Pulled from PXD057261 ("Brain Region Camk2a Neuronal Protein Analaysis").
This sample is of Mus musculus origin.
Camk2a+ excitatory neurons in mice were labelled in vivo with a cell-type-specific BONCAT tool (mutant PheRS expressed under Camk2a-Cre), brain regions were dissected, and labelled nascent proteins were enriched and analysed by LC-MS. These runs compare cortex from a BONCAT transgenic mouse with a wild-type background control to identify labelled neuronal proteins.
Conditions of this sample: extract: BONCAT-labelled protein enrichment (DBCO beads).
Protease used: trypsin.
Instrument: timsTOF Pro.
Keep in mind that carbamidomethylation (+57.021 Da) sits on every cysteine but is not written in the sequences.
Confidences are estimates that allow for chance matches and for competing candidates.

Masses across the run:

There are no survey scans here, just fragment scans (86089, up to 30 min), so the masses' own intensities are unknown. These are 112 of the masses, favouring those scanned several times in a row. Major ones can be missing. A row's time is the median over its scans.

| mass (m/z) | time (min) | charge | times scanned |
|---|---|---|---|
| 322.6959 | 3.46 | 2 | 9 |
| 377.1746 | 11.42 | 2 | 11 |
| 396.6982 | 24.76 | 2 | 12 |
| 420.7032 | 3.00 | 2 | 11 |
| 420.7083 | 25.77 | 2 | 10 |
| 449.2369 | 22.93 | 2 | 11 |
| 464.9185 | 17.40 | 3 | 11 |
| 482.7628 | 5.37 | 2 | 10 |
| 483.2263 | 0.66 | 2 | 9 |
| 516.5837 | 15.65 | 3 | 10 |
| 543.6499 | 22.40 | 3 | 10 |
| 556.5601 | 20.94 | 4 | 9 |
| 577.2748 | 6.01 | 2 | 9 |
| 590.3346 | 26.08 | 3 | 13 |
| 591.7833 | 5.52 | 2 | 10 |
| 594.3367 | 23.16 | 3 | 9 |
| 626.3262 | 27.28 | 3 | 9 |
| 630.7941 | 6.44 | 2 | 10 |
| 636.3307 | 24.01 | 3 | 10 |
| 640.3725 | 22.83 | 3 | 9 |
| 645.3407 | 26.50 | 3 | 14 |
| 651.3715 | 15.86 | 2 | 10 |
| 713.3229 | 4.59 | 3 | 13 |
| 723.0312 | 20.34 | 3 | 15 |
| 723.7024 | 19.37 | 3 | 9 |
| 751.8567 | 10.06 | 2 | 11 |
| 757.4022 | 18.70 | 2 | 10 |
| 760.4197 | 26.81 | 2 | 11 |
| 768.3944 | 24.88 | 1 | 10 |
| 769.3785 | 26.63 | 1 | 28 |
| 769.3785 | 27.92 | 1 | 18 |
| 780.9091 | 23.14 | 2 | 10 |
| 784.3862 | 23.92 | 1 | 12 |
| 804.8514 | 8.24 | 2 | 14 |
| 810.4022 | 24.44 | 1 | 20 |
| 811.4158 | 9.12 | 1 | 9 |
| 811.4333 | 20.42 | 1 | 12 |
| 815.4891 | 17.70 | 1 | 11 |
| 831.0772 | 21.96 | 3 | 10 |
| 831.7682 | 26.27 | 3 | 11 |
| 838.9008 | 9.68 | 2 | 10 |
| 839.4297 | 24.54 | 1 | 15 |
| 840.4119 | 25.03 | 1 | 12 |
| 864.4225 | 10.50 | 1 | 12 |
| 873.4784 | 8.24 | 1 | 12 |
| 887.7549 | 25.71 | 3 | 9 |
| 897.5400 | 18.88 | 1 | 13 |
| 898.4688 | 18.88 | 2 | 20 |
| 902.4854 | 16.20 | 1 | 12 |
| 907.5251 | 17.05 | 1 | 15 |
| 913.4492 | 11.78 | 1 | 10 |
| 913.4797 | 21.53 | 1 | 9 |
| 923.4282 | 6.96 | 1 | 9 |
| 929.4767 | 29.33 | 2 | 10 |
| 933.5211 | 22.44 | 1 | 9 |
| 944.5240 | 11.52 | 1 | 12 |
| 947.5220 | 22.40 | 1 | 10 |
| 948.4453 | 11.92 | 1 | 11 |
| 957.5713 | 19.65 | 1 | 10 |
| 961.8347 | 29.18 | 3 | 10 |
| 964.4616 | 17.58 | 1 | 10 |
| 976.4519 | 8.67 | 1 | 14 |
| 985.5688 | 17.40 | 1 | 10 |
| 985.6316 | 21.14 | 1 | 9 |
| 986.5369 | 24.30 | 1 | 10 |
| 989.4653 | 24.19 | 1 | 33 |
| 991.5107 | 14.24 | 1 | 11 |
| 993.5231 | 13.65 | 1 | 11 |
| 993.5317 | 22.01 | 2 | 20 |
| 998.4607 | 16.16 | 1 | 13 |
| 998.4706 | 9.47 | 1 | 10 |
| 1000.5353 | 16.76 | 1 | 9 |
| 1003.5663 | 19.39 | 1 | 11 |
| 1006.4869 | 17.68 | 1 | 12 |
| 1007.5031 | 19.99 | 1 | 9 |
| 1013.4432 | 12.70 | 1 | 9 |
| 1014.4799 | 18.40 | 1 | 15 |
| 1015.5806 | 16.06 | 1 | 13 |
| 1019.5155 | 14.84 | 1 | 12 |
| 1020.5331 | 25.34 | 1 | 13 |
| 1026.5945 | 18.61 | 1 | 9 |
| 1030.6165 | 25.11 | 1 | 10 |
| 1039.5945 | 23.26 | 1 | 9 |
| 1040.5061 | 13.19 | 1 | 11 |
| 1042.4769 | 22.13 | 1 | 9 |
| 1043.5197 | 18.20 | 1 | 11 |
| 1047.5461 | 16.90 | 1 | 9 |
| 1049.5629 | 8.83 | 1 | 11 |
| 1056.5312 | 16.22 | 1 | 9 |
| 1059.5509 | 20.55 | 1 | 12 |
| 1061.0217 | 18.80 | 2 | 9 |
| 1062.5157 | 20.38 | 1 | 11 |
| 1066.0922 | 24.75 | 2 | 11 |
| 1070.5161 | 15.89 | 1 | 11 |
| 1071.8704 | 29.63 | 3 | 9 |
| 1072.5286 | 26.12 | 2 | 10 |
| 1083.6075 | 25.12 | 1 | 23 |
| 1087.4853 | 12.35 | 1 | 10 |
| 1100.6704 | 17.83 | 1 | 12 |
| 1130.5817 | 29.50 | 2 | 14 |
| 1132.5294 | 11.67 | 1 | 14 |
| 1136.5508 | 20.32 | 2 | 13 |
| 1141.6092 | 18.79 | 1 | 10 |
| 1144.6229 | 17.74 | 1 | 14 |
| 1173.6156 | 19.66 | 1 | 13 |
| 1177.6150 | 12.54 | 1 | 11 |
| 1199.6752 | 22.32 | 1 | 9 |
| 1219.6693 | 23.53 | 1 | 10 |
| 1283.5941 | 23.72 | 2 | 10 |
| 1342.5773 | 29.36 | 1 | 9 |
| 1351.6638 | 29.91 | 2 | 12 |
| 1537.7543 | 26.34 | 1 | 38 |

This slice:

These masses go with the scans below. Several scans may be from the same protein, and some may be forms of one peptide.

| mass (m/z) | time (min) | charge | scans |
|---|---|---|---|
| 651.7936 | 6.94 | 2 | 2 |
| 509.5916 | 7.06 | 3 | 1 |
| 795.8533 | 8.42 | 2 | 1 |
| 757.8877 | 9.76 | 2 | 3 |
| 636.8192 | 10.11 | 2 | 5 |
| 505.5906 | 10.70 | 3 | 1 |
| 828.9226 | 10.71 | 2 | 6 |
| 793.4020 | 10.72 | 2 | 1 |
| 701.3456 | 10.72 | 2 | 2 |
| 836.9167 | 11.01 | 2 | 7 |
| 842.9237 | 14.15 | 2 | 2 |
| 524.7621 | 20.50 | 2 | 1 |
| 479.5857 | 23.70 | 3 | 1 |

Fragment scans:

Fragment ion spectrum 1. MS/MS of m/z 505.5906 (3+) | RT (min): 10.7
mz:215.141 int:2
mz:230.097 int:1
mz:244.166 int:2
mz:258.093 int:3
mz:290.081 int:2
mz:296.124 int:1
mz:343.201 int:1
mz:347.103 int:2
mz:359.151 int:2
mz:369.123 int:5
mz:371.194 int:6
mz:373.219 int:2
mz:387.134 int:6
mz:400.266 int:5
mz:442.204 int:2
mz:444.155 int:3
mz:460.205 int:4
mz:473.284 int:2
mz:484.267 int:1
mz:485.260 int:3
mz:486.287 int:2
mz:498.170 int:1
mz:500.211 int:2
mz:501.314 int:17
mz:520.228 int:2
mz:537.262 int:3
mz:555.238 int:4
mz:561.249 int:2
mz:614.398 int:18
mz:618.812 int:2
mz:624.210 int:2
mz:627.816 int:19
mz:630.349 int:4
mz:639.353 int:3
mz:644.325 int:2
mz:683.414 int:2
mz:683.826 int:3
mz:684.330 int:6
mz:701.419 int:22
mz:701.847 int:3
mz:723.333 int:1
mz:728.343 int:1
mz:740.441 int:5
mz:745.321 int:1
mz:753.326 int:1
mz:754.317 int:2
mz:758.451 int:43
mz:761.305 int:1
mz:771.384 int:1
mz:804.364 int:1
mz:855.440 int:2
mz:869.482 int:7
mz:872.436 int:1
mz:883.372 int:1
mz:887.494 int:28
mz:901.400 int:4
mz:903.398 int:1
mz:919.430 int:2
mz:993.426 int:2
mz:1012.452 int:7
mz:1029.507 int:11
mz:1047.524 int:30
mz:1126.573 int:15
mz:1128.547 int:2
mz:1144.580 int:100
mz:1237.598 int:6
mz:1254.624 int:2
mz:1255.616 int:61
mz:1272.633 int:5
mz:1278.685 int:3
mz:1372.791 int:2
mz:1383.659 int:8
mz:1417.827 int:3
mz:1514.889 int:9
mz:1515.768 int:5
Sequences that fit:
  LEQPCEGSLTRPK: 99%
Source protein: Complexin-2 (Cplx2, P84086)
Peak assignments: 215.141: a2 | 230.097: internal PC-CO | 244.166: y2 | 258.093: internal PC | 290.081: internal CE | 343.201: a3 | 347.103: internal CEG | 369.123: internal PCE-H2O | 371.194: b3 | 387.134: internal PCE | 400.266: y3 | 444.155: internal PCEG | 501.314: y4 | 614.398: y5 | 627.816: y11-H2O++ | 683.414: y6-H2O | 740.441: y7-H2O | 758.451: y7 | 869.482: y8-H2O | 887.494: y8 | 1029.507: y9-H2O | 1047.524: y9 | 1126.573: y10-H2O | 1144.580: y10 | 1254.624: y11-H2O | 1255.616: y11-NH3 | 1272.633: y11 | 1383.659: y12-H2O

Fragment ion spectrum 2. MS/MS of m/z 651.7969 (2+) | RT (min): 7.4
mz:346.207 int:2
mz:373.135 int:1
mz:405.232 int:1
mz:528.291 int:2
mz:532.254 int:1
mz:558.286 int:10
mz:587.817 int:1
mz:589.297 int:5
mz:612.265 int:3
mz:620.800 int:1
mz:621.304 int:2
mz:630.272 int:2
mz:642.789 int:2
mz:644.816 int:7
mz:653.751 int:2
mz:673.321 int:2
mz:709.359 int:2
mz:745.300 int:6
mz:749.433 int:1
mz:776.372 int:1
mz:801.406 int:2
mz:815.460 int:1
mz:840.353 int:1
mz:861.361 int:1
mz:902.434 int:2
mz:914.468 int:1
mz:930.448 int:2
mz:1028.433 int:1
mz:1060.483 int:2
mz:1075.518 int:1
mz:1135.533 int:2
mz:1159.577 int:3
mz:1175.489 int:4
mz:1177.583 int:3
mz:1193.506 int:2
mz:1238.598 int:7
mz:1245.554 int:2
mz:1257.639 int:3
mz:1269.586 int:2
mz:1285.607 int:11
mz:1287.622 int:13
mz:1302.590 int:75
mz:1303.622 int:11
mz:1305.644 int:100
Sequences that fit:
  GGEEEKDPDAQK: 90%
Source protein: Complexin-2 (Cplx2, P84086)
Peak assignments: 346.207: y3 | 373.135: b4 | 558.286: y5 | 612.265: b6-H2O | 630.272: b6 | 642.789: precursor-H2O++ | 673.321: y6 | 745.300: b7 | 801.406: y7 | 930.448: y8 | 1245.554: y11

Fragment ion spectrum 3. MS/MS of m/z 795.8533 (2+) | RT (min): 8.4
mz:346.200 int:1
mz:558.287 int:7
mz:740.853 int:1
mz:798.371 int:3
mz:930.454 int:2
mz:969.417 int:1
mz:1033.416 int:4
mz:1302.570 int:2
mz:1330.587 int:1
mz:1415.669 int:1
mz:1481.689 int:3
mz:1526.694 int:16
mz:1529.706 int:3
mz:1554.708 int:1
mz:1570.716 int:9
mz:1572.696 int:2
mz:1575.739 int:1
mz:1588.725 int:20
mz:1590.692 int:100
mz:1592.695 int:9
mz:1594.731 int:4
Sequences that fit:
  (+27.99)-M(+15.99)LGGEEEKDPDAQK: 40%
  something else: 60%
Source protein: Complexin-2 (Cplx2, P84086), if the peptide is right
Peak assignments: 558.287: y5 | 930.454: y8 | 969.417: b9-CH4SO | 1033.416: b9 | 1302.570: y12 | 1415.669: y13 | 1590.692: precursor

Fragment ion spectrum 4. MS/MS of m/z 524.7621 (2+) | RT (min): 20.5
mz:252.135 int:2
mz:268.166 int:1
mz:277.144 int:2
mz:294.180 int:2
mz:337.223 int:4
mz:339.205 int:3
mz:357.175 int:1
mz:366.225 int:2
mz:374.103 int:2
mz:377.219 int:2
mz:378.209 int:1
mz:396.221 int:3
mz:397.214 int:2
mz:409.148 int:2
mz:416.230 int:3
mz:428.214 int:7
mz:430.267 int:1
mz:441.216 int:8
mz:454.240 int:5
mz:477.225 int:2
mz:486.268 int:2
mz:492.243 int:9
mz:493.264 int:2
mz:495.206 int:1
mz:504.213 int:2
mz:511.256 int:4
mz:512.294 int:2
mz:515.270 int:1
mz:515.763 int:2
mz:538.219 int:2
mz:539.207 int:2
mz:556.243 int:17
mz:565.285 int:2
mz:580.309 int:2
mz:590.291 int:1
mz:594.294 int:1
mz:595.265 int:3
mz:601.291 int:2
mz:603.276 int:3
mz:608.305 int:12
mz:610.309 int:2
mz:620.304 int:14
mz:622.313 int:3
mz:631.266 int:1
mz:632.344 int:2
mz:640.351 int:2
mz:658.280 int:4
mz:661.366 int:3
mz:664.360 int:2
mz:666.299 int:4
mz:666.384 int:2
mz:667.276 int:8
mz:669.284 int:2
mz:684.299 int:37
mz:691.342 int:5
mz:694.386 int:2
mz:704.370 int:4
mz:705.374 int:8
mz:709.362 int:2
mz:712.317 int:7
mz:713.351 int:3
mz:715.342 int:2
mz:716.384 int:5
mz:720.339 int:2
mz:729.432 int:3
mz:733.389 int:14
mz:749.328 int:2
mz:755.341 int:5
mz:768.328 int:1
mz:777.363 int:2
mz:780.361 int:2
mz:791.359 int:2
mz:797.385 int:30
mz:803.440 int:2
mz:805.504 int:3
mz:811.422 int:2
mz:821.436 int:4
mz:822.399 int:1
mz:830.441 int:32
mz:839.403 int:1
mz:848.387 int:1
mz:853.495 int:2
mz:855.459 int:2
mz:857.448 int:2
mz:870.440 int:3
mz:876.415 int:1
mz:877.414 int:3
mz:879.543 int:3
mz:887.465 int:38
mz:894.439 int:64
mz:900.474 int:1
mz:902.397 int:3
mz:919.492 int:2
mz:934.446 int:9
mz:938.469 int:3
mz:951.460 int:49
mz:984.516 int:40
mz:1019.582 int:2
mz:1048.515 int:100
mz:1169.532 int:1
Sequences that fit:
  PGPLQDM(+15.99)FK: 99%
Source protein: Complexin-2 (Cplx2, P84086) (or a close relative)
Peak assignments: 252.135: b3 | 268.166: internal GPL | 294.180: y2 | 339.205: internal PLQ | 357.175: internal LQD | 377.219: y3-CH4SO | 396.221: internal GPLQ | 441.216: y3 | 492.243: y4-CH4SO | 504.213: internal LQDM(+15.99) | 515.763: precursor-H2O++ | 539.207: y4-NH3 | 556.243: y4 | 580.309: a6 | 590.291: b6-H2O | 608.305: b6 | 620.304: y5-CH4SO | 666.299: y5-H2O | 667.276: y5-NH3 | 684.299: y5 | 691.342: b7-CH4SO | 733.389: y6-CH4SO | 755.341: b7 | 780.361: y6-NH3 | 797.385: y6 | 830.441: y7-CH4SO | 876.415: y7-H2O | 877.414: y7-NH3 | 887.465: y8-CH4SO | 894.439: y7 | 902.397: b8 | 934.446: y8-NH3 | 951.460: y8 | 1048.515: precursor

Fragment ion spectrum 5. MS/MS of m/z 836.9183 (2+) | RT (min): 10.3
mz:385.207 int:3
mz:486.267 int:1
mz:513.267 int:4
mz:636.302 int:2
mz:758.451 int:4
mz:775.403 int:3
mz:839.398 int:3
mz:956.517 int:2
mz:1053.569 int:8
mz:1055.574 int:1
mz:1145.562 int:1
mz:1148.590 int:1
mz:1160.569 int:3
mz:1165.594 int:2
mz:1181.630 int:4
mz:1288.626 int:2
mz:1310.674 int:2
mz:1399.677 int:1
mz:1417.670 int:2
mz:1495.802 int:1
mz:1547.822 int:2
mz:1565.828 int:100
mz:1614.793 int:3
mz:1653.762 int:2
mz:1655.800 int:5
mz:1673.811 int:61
Sequences that fit:
  AALEQP(+15.99)CEGSLTRPK: 35%
  something else: 65%
Source protein: Complexin-2 (Cplx2, P84086), if the peptide is right
Peak assignments: 385.207: b4 | 513.267: b5 | 636.302: y11-NH3++ | 758.451: y7 | 1160.569: y10 | 1288.626: y11 | 1417.670: y12

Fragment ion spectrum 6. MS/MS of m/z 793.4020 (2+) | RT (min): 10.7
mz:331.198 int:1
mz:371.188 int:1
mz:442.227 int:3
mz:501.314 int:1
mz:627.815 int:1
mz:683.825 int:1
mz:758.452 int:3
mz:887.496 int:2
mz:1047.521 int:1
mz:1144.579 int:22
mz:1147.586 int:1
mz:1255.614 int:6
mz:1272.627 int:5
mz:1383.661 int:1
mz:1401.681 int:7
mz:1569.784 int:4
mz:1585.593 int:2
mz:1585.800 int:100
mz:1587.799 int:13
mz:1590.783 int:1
Compared with scan 1, the neutral mass is about 71.04 Da heavier. The peaks in common include that scan's y4, y7, y8, y9, y10 and y11. Moved by the same mass: that scan's b3 to 442.227 (b4 here).
Sequences that fit:
  ALEQPCEGSLTRPK: 99%
Source protein: Complexin-2 (Cplx2, P84086)
Peak assignments: 442.227: b4 | 501.314: y4 | 627.815: y11-H2O++ | 758.452: y7 | 887.496: y8 | 1047.521: y9 | 1144.579: y10 | 1255.614: y11-NH3 | 1272.627: y11 | 1383.661: y12-H2O | 1401.681: y12 | 1585.800: precursor

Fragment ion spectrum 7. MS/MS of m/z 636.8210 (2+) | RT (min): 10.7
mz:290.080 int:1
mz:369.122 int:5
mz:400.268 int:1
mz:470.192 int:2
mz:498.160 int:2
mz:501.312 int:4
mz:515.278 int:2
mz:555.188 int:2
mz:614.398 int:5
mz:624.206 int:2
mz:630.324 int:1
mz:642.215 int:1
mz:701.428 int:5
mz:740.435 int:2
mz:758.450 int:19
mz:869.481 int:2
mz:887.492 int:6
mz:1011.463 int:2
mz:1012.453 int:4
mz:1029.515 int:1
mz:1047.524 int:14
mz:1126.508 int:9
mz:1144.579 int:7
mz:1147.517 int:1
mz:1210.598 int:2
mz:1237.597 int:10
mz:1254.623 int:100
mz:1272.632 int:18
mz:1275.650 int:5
Compared with scan 1, this peptide measures about 242.12 Da lighter. Recurring here: that scan's y3, y4, y5, y7, y8, y9 and y10.
Sequences that fit:
  QPCEGSLTRPK: 99%
Source protein: Complexin-2 (Cplx2, P84086)
Peak assignments: 369.122: b3-NH3 | 400.268: y3 | 498.160: b4-NH3 | 501.312: y4 | 555.188: b5-NH3 | 614.398: y5 | 642.215: b6-NH3 | 701.428: y6 | 740.435: y7-H2O | 758.450: y7 | 869.481: y8-H2O | 887.492: y8 | 1011.463: b9-H2O | 1012.453: b9-NH3 | 1029.515: y9-H2O | 1047.524: y9 | 1144.579: y10 | 1272.632: precursor

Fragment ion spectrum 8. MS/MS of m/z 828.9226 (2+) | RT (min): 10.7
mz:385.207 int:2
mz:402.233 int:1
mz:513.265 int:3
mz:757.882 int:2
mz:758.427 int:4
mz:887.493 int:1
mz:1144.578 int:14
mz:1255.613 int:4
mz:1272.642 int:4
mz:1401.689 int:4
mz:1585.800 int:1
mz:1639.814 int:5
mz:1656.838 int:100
Against scan 6, the neutral mass is about 71.04 Da heavier. Shared peaks include scan 6's y8, y10, y11 and y12. Shifted by that mass: scan 6's b4 to 513.265 (b5 here).
Sequences that fit:
  AALEQPCEGSLTRPK: 90%
Source protein: Complexin-2 (Cplx2, P84086)
Peak assignments: 385.207: b4 | 513.265: b5 | 757.882: y13++ | 887.493: y8 | 1144.578: y10 | 1255.613: y11-NH3 | 1272.642: y11 | 1401.689: y12 | 1585.800: y14 | 1656.838: precursor

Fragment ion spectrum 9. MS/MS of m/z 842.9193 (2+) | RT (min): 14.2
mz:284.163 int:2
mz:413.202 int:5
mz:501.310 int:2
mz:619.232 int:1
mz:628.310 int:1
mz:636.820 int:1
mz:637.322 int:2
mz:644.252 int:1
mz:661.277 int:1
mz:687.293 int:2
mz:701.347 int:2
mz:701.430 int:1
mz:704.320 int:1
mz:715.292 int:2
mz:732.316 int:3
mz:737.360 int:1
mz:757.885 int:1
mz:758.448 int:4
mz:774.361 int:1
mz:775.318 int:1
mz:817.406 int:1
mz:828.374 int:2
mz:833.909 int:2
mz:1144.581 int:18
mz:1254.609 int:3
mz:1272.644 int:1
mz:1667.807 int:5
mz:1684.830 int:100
Relative to scan 8, the neutral mass is about 27.99 Da heavier. The peaks in common include scan 8's y10, y11 and y13++. Shifted by that mass: that scan's b4 to 413.202.
Sequences that fit:
  (+27.99)-AALEQPCEGSLTRPK: 85%
  something else: 15%
Source protein: Complexin-2 (Cplx2, P84086)
Peak assignments: 284.163: b3 | 413.202: b4 | 501.310: y4 | 628.310: y11-NH3++ | 636.820: y11++ | 701.347: y12++ | 701.430: y6 | 757.885: y13++ | 758.448: y7 | 833.909: precursor-H2O++ | 1144.581: y10 | 1254.609: y11-H2O | 1272.644: y11 | 1684.830: precursor

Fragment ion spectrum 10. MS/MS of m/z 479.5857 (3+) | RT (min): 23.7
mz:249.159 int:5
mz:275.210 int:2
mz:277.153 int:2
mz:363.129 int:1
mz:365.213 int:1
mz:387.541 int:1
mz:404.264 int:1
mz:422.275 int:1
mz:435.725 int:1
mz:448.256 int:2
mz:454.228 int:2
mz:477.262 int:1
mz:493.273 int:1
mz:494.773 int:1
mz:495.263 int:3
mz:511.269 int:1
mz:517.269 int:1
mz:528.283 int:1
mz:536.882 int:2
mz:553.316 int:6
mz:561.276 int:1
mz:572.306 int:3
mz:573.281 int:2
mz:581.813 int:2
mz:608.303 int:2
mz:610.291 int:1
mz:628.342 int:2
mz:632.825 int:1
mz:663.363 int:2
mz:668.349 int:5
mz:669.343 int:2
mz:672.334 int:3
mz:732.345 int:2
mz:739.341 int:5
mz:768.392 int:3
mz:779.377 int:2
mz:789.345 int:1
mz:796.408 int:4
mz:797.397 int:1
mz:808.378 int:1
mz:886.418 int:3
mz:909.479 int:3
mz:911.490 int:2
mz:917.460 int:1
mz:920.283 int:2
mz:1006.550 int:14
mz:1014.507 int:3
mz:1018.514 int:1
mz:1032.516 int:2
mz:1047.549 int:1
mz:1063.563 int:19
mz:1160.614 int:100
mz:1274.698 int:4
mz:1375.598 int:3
Sequences that fit:
  YLPGPLQDMFKK: 90%
Source protein: Complexin-2 (Cplx2, P84086) (or a close relative)
Peak assignments: 249.159: a2 | 275.210: y2 | 277.153: b2 | 387.541: y10+++ | 404.264: y3-H2O | 422.275: y3 | 454.228: internal PLQD | 494.773: y8-H2O++ | 495.263: y8-NH3++ | 528.283: b5 | 553.316: y4 | 572.306: y10-NH3++ | 608.303: internal PGPLQD | 628.342: y11-H2O++ | 668.349: y5 | 732.345: internal PLQDMF | 779.377: y6-NH3 | 796.408: y6 | 909.479: y7 | 1006.550: y8 | 1063.563: y9 | 1160.614: y10

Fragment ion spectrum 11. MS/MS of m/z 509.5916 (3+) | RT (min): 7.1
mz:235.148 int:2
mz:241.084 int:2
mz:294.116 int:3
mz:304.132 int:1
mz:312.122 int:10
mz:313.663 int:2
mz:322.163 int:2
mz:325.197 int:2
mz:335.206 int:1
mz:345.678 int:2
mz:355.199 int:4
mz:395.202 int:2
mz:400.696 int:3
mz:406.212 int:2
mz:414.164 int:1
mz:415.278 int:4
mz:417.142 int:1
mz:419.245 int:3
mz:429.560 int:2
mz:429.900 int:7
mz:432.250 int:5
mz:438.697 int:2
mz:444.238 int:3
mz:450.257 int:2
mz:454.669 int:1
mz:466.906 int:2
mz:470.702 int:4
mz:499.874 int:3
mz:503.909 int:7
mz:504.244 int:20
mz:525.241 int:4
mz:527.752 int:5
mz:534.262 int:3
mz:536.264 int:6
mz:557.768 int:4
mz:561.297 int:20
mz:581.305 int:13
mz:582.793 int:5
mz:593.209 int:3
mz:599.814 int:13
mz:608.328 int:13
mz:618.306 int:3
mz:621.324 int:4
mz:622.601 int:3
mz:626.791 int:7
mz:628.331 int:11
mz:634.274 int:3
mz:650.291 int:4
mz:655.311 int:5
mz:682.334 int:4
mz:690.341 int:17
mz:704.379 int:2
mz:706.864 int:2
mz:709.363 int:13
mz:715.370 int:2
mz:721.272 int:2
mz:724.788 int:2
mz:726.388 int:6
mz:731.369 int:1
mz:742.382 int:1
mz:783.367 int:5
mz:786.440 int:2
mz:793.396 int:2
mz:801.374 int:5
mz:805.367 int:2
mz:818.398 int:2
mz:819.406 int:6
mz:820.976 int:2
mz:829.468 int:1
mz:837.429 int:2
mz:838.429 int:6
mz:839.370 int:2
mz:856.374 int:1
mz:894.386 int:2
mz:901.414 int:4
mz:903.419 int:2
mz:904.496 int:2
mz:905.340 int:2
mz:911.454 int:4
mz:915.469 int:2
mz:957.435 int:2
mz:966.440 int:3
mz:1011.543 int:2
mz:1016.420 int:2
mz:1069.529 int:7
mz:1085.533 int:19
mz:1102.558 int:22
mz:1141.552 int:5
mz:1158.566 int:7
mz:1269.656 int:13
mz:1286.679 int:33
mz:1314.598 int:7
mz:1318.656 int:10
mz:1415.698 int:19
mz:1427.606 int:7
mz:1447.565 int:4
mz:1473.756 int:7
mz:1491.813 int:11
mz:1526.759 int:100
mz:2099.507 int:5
Sequences that fit:
  (-17.03)-QEALRQQEEERK: 99%
Source protein: Complexin-2 (Cplx2, P84086)
Peak assignments: 241.084: b2 | 312.122: b3 | 345.678: y5++ | 400.696: y6-H2O++ | 432.250: y3 | 503.909: precursor-NH3+++ | 561.297: y4 | 581.305: b5 | 599.814: y9-NH3++ | 608.328: y9++ | 690.341: y5 | 709.363: b6 | 801.374: y6-NH3 | 818.398: y6 | 819.406: b7-H2O | 837.429: b7 | 1085.533: y8-NH3 | 1102.558: y8 | 1269.656: y10-NH3 | 1286.679: y10 | 1415.698: y11 | 1526.759: precursor

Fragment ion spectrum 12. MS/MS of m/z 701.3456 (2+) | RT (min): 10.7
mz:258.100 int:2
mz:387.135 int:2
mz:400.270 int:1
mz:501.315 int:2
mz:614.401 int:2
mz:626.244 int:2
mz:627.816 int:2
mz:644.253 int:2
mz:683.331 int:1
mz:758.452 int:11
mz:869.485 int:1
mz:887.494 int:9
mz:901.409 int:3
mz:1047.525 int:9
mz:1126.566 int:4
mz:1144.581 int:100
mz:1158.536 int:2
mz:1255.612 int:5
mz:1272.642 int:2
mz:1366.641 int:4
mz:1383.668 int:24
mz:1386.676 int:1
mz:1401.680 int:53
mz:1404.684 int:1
Against scan 1, this peptide measures about 113.07 Da lighter. Recurring here: scan 1's y3, y4, y5, y7, y8, y9, y10 and y11.
Sequences that fit:
  EQPCEGSLTRPK: 99%
Source protein: Complexin-2 (Cplx2, P84086)
Peak assignments: 387.135: internal PCE | 400.270: y3 | 501.315: y4 | 614.401: y5 | 627.816: y11-H2O++ | 758.452: y7 | 869.485: y8-H2O | 887.494: y8 | 1047.525: y9 | 1126.566: y10-H2O | 1144.581: y10 | 1158.536: b10 | 1255.612: y11-NH3 | 1272.642: y11 | 1401.680: precursor

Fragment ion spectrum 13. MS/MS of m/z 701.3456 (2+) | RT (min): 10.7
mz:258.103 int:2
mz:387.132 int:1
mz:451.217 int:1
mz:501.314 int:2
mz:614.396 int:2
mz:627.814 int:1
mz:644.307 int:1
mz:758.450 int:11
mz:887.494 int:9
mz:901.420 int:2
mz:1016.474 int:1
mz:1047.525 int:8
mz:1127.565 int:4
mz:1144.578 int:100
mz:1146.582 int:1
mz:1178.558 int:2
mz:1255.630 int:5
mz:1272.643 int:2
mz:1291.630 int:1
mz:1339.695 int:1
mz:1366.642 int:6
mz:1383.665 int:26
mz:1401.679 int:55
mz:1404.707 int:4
Same precursor as scan 12 and at about the same time. Recurring here: scan 12's y4, y5, y7, y8, y9, y10 and y11.
Sequences that fit:
  EQPCEGSLTRPK: 99%
Source protein: Complexin-2 (Cplx2, P84086)
Peak assignments: 387.132: internal PCE | 501.314: y4 | 614.396: y5 | 627.814: y11-H2O++ | 758.450: y7 | 887.494: y8 | 1047.525: y9 | 1144.578: y10 | 1272.643: y11 | 1401.679: precursor

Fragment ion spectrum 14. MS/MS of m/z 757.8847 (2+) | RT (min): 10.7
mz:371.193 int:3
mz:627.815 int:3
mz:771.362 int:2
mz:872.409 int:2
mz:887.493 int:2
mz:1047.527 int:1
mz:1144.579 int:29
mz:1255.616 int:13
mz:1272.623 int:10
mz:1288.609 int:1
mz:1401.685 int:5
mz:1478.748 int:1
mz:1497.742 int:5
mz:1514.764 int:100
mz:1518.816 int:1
Same neutral mass as scan 1, in a different charge state and at about the same time. Recurring here: that scan's b3, y8, y9 and y10.
Sequences that fit:
  LEQPCEGSLTRPK: 90%
Source protein: Complexin-2 (Cplx2, P84086)
Peak assignments: 371.193: b3 | 627.815: y11-H2O++ | 887.493: y8 | 1047.527: y9 | 1144.579: y10 | 1255.616: y11-NH3 | 1401.685: y12 | 1514.764: precursor

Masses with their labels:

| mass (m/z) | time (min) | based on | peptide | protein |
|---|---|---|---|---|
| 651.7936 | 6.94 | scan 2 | GGEEEKDPDAQK | Cplx2 |
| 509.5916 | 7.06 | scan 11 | (-17.03)-QEALRQQEEERK | Cplx2 |
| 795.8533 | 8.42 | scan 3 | (+27.99)-M(+15.99)LGGEEEKDPDAQK (only a guess) | Cplx2, if the peptide is right |
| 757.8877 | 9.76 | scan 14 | LEQPCEGSLTRPK | Cplx2 |
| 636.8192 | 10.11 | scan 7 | QPCEGSLTRPK | Cplx2 |
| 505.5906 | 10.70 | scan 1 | LEQPCEGSLTRPK | Cplx2 |
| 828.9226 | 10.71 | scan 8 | AALEQPCEGSLTRPK | Cplx2 |
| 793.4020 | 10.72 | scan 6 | ALEQPCEGSLTRPK | Cplx2 |
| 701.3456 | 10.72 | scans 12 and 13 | EQPCEGSLTRPK | Cplx2 |
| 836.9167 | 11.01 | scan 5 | AALEQP(+15.99)CEGSLTRPK (only a guess) | Cplx2, if the peptide is right |
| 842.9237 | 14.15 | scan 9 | (+27.99)-AALEQPCEGSLTRPK | Cplx2 |
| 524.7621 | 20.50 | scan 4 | PGPLQDM(+15.99)FK | Cplx2 (or a close relative) |
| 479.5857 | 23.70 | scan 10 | YLPGPLQDMFKK | Cplx2 (or a close relative) |

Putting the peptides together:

- Scans 1, 2, 4, 6, 7, 8, 9, 10, 11, 12, 13 and 14: 9 peptides of Complexin-2 (Cplx2, P84086). These scans cover residues 21-32, 38-49, 84-98 and 123-134 of its 134 residues. 2 of the peptides could also come from a close relative. Scans 3 and 5 may belong here too.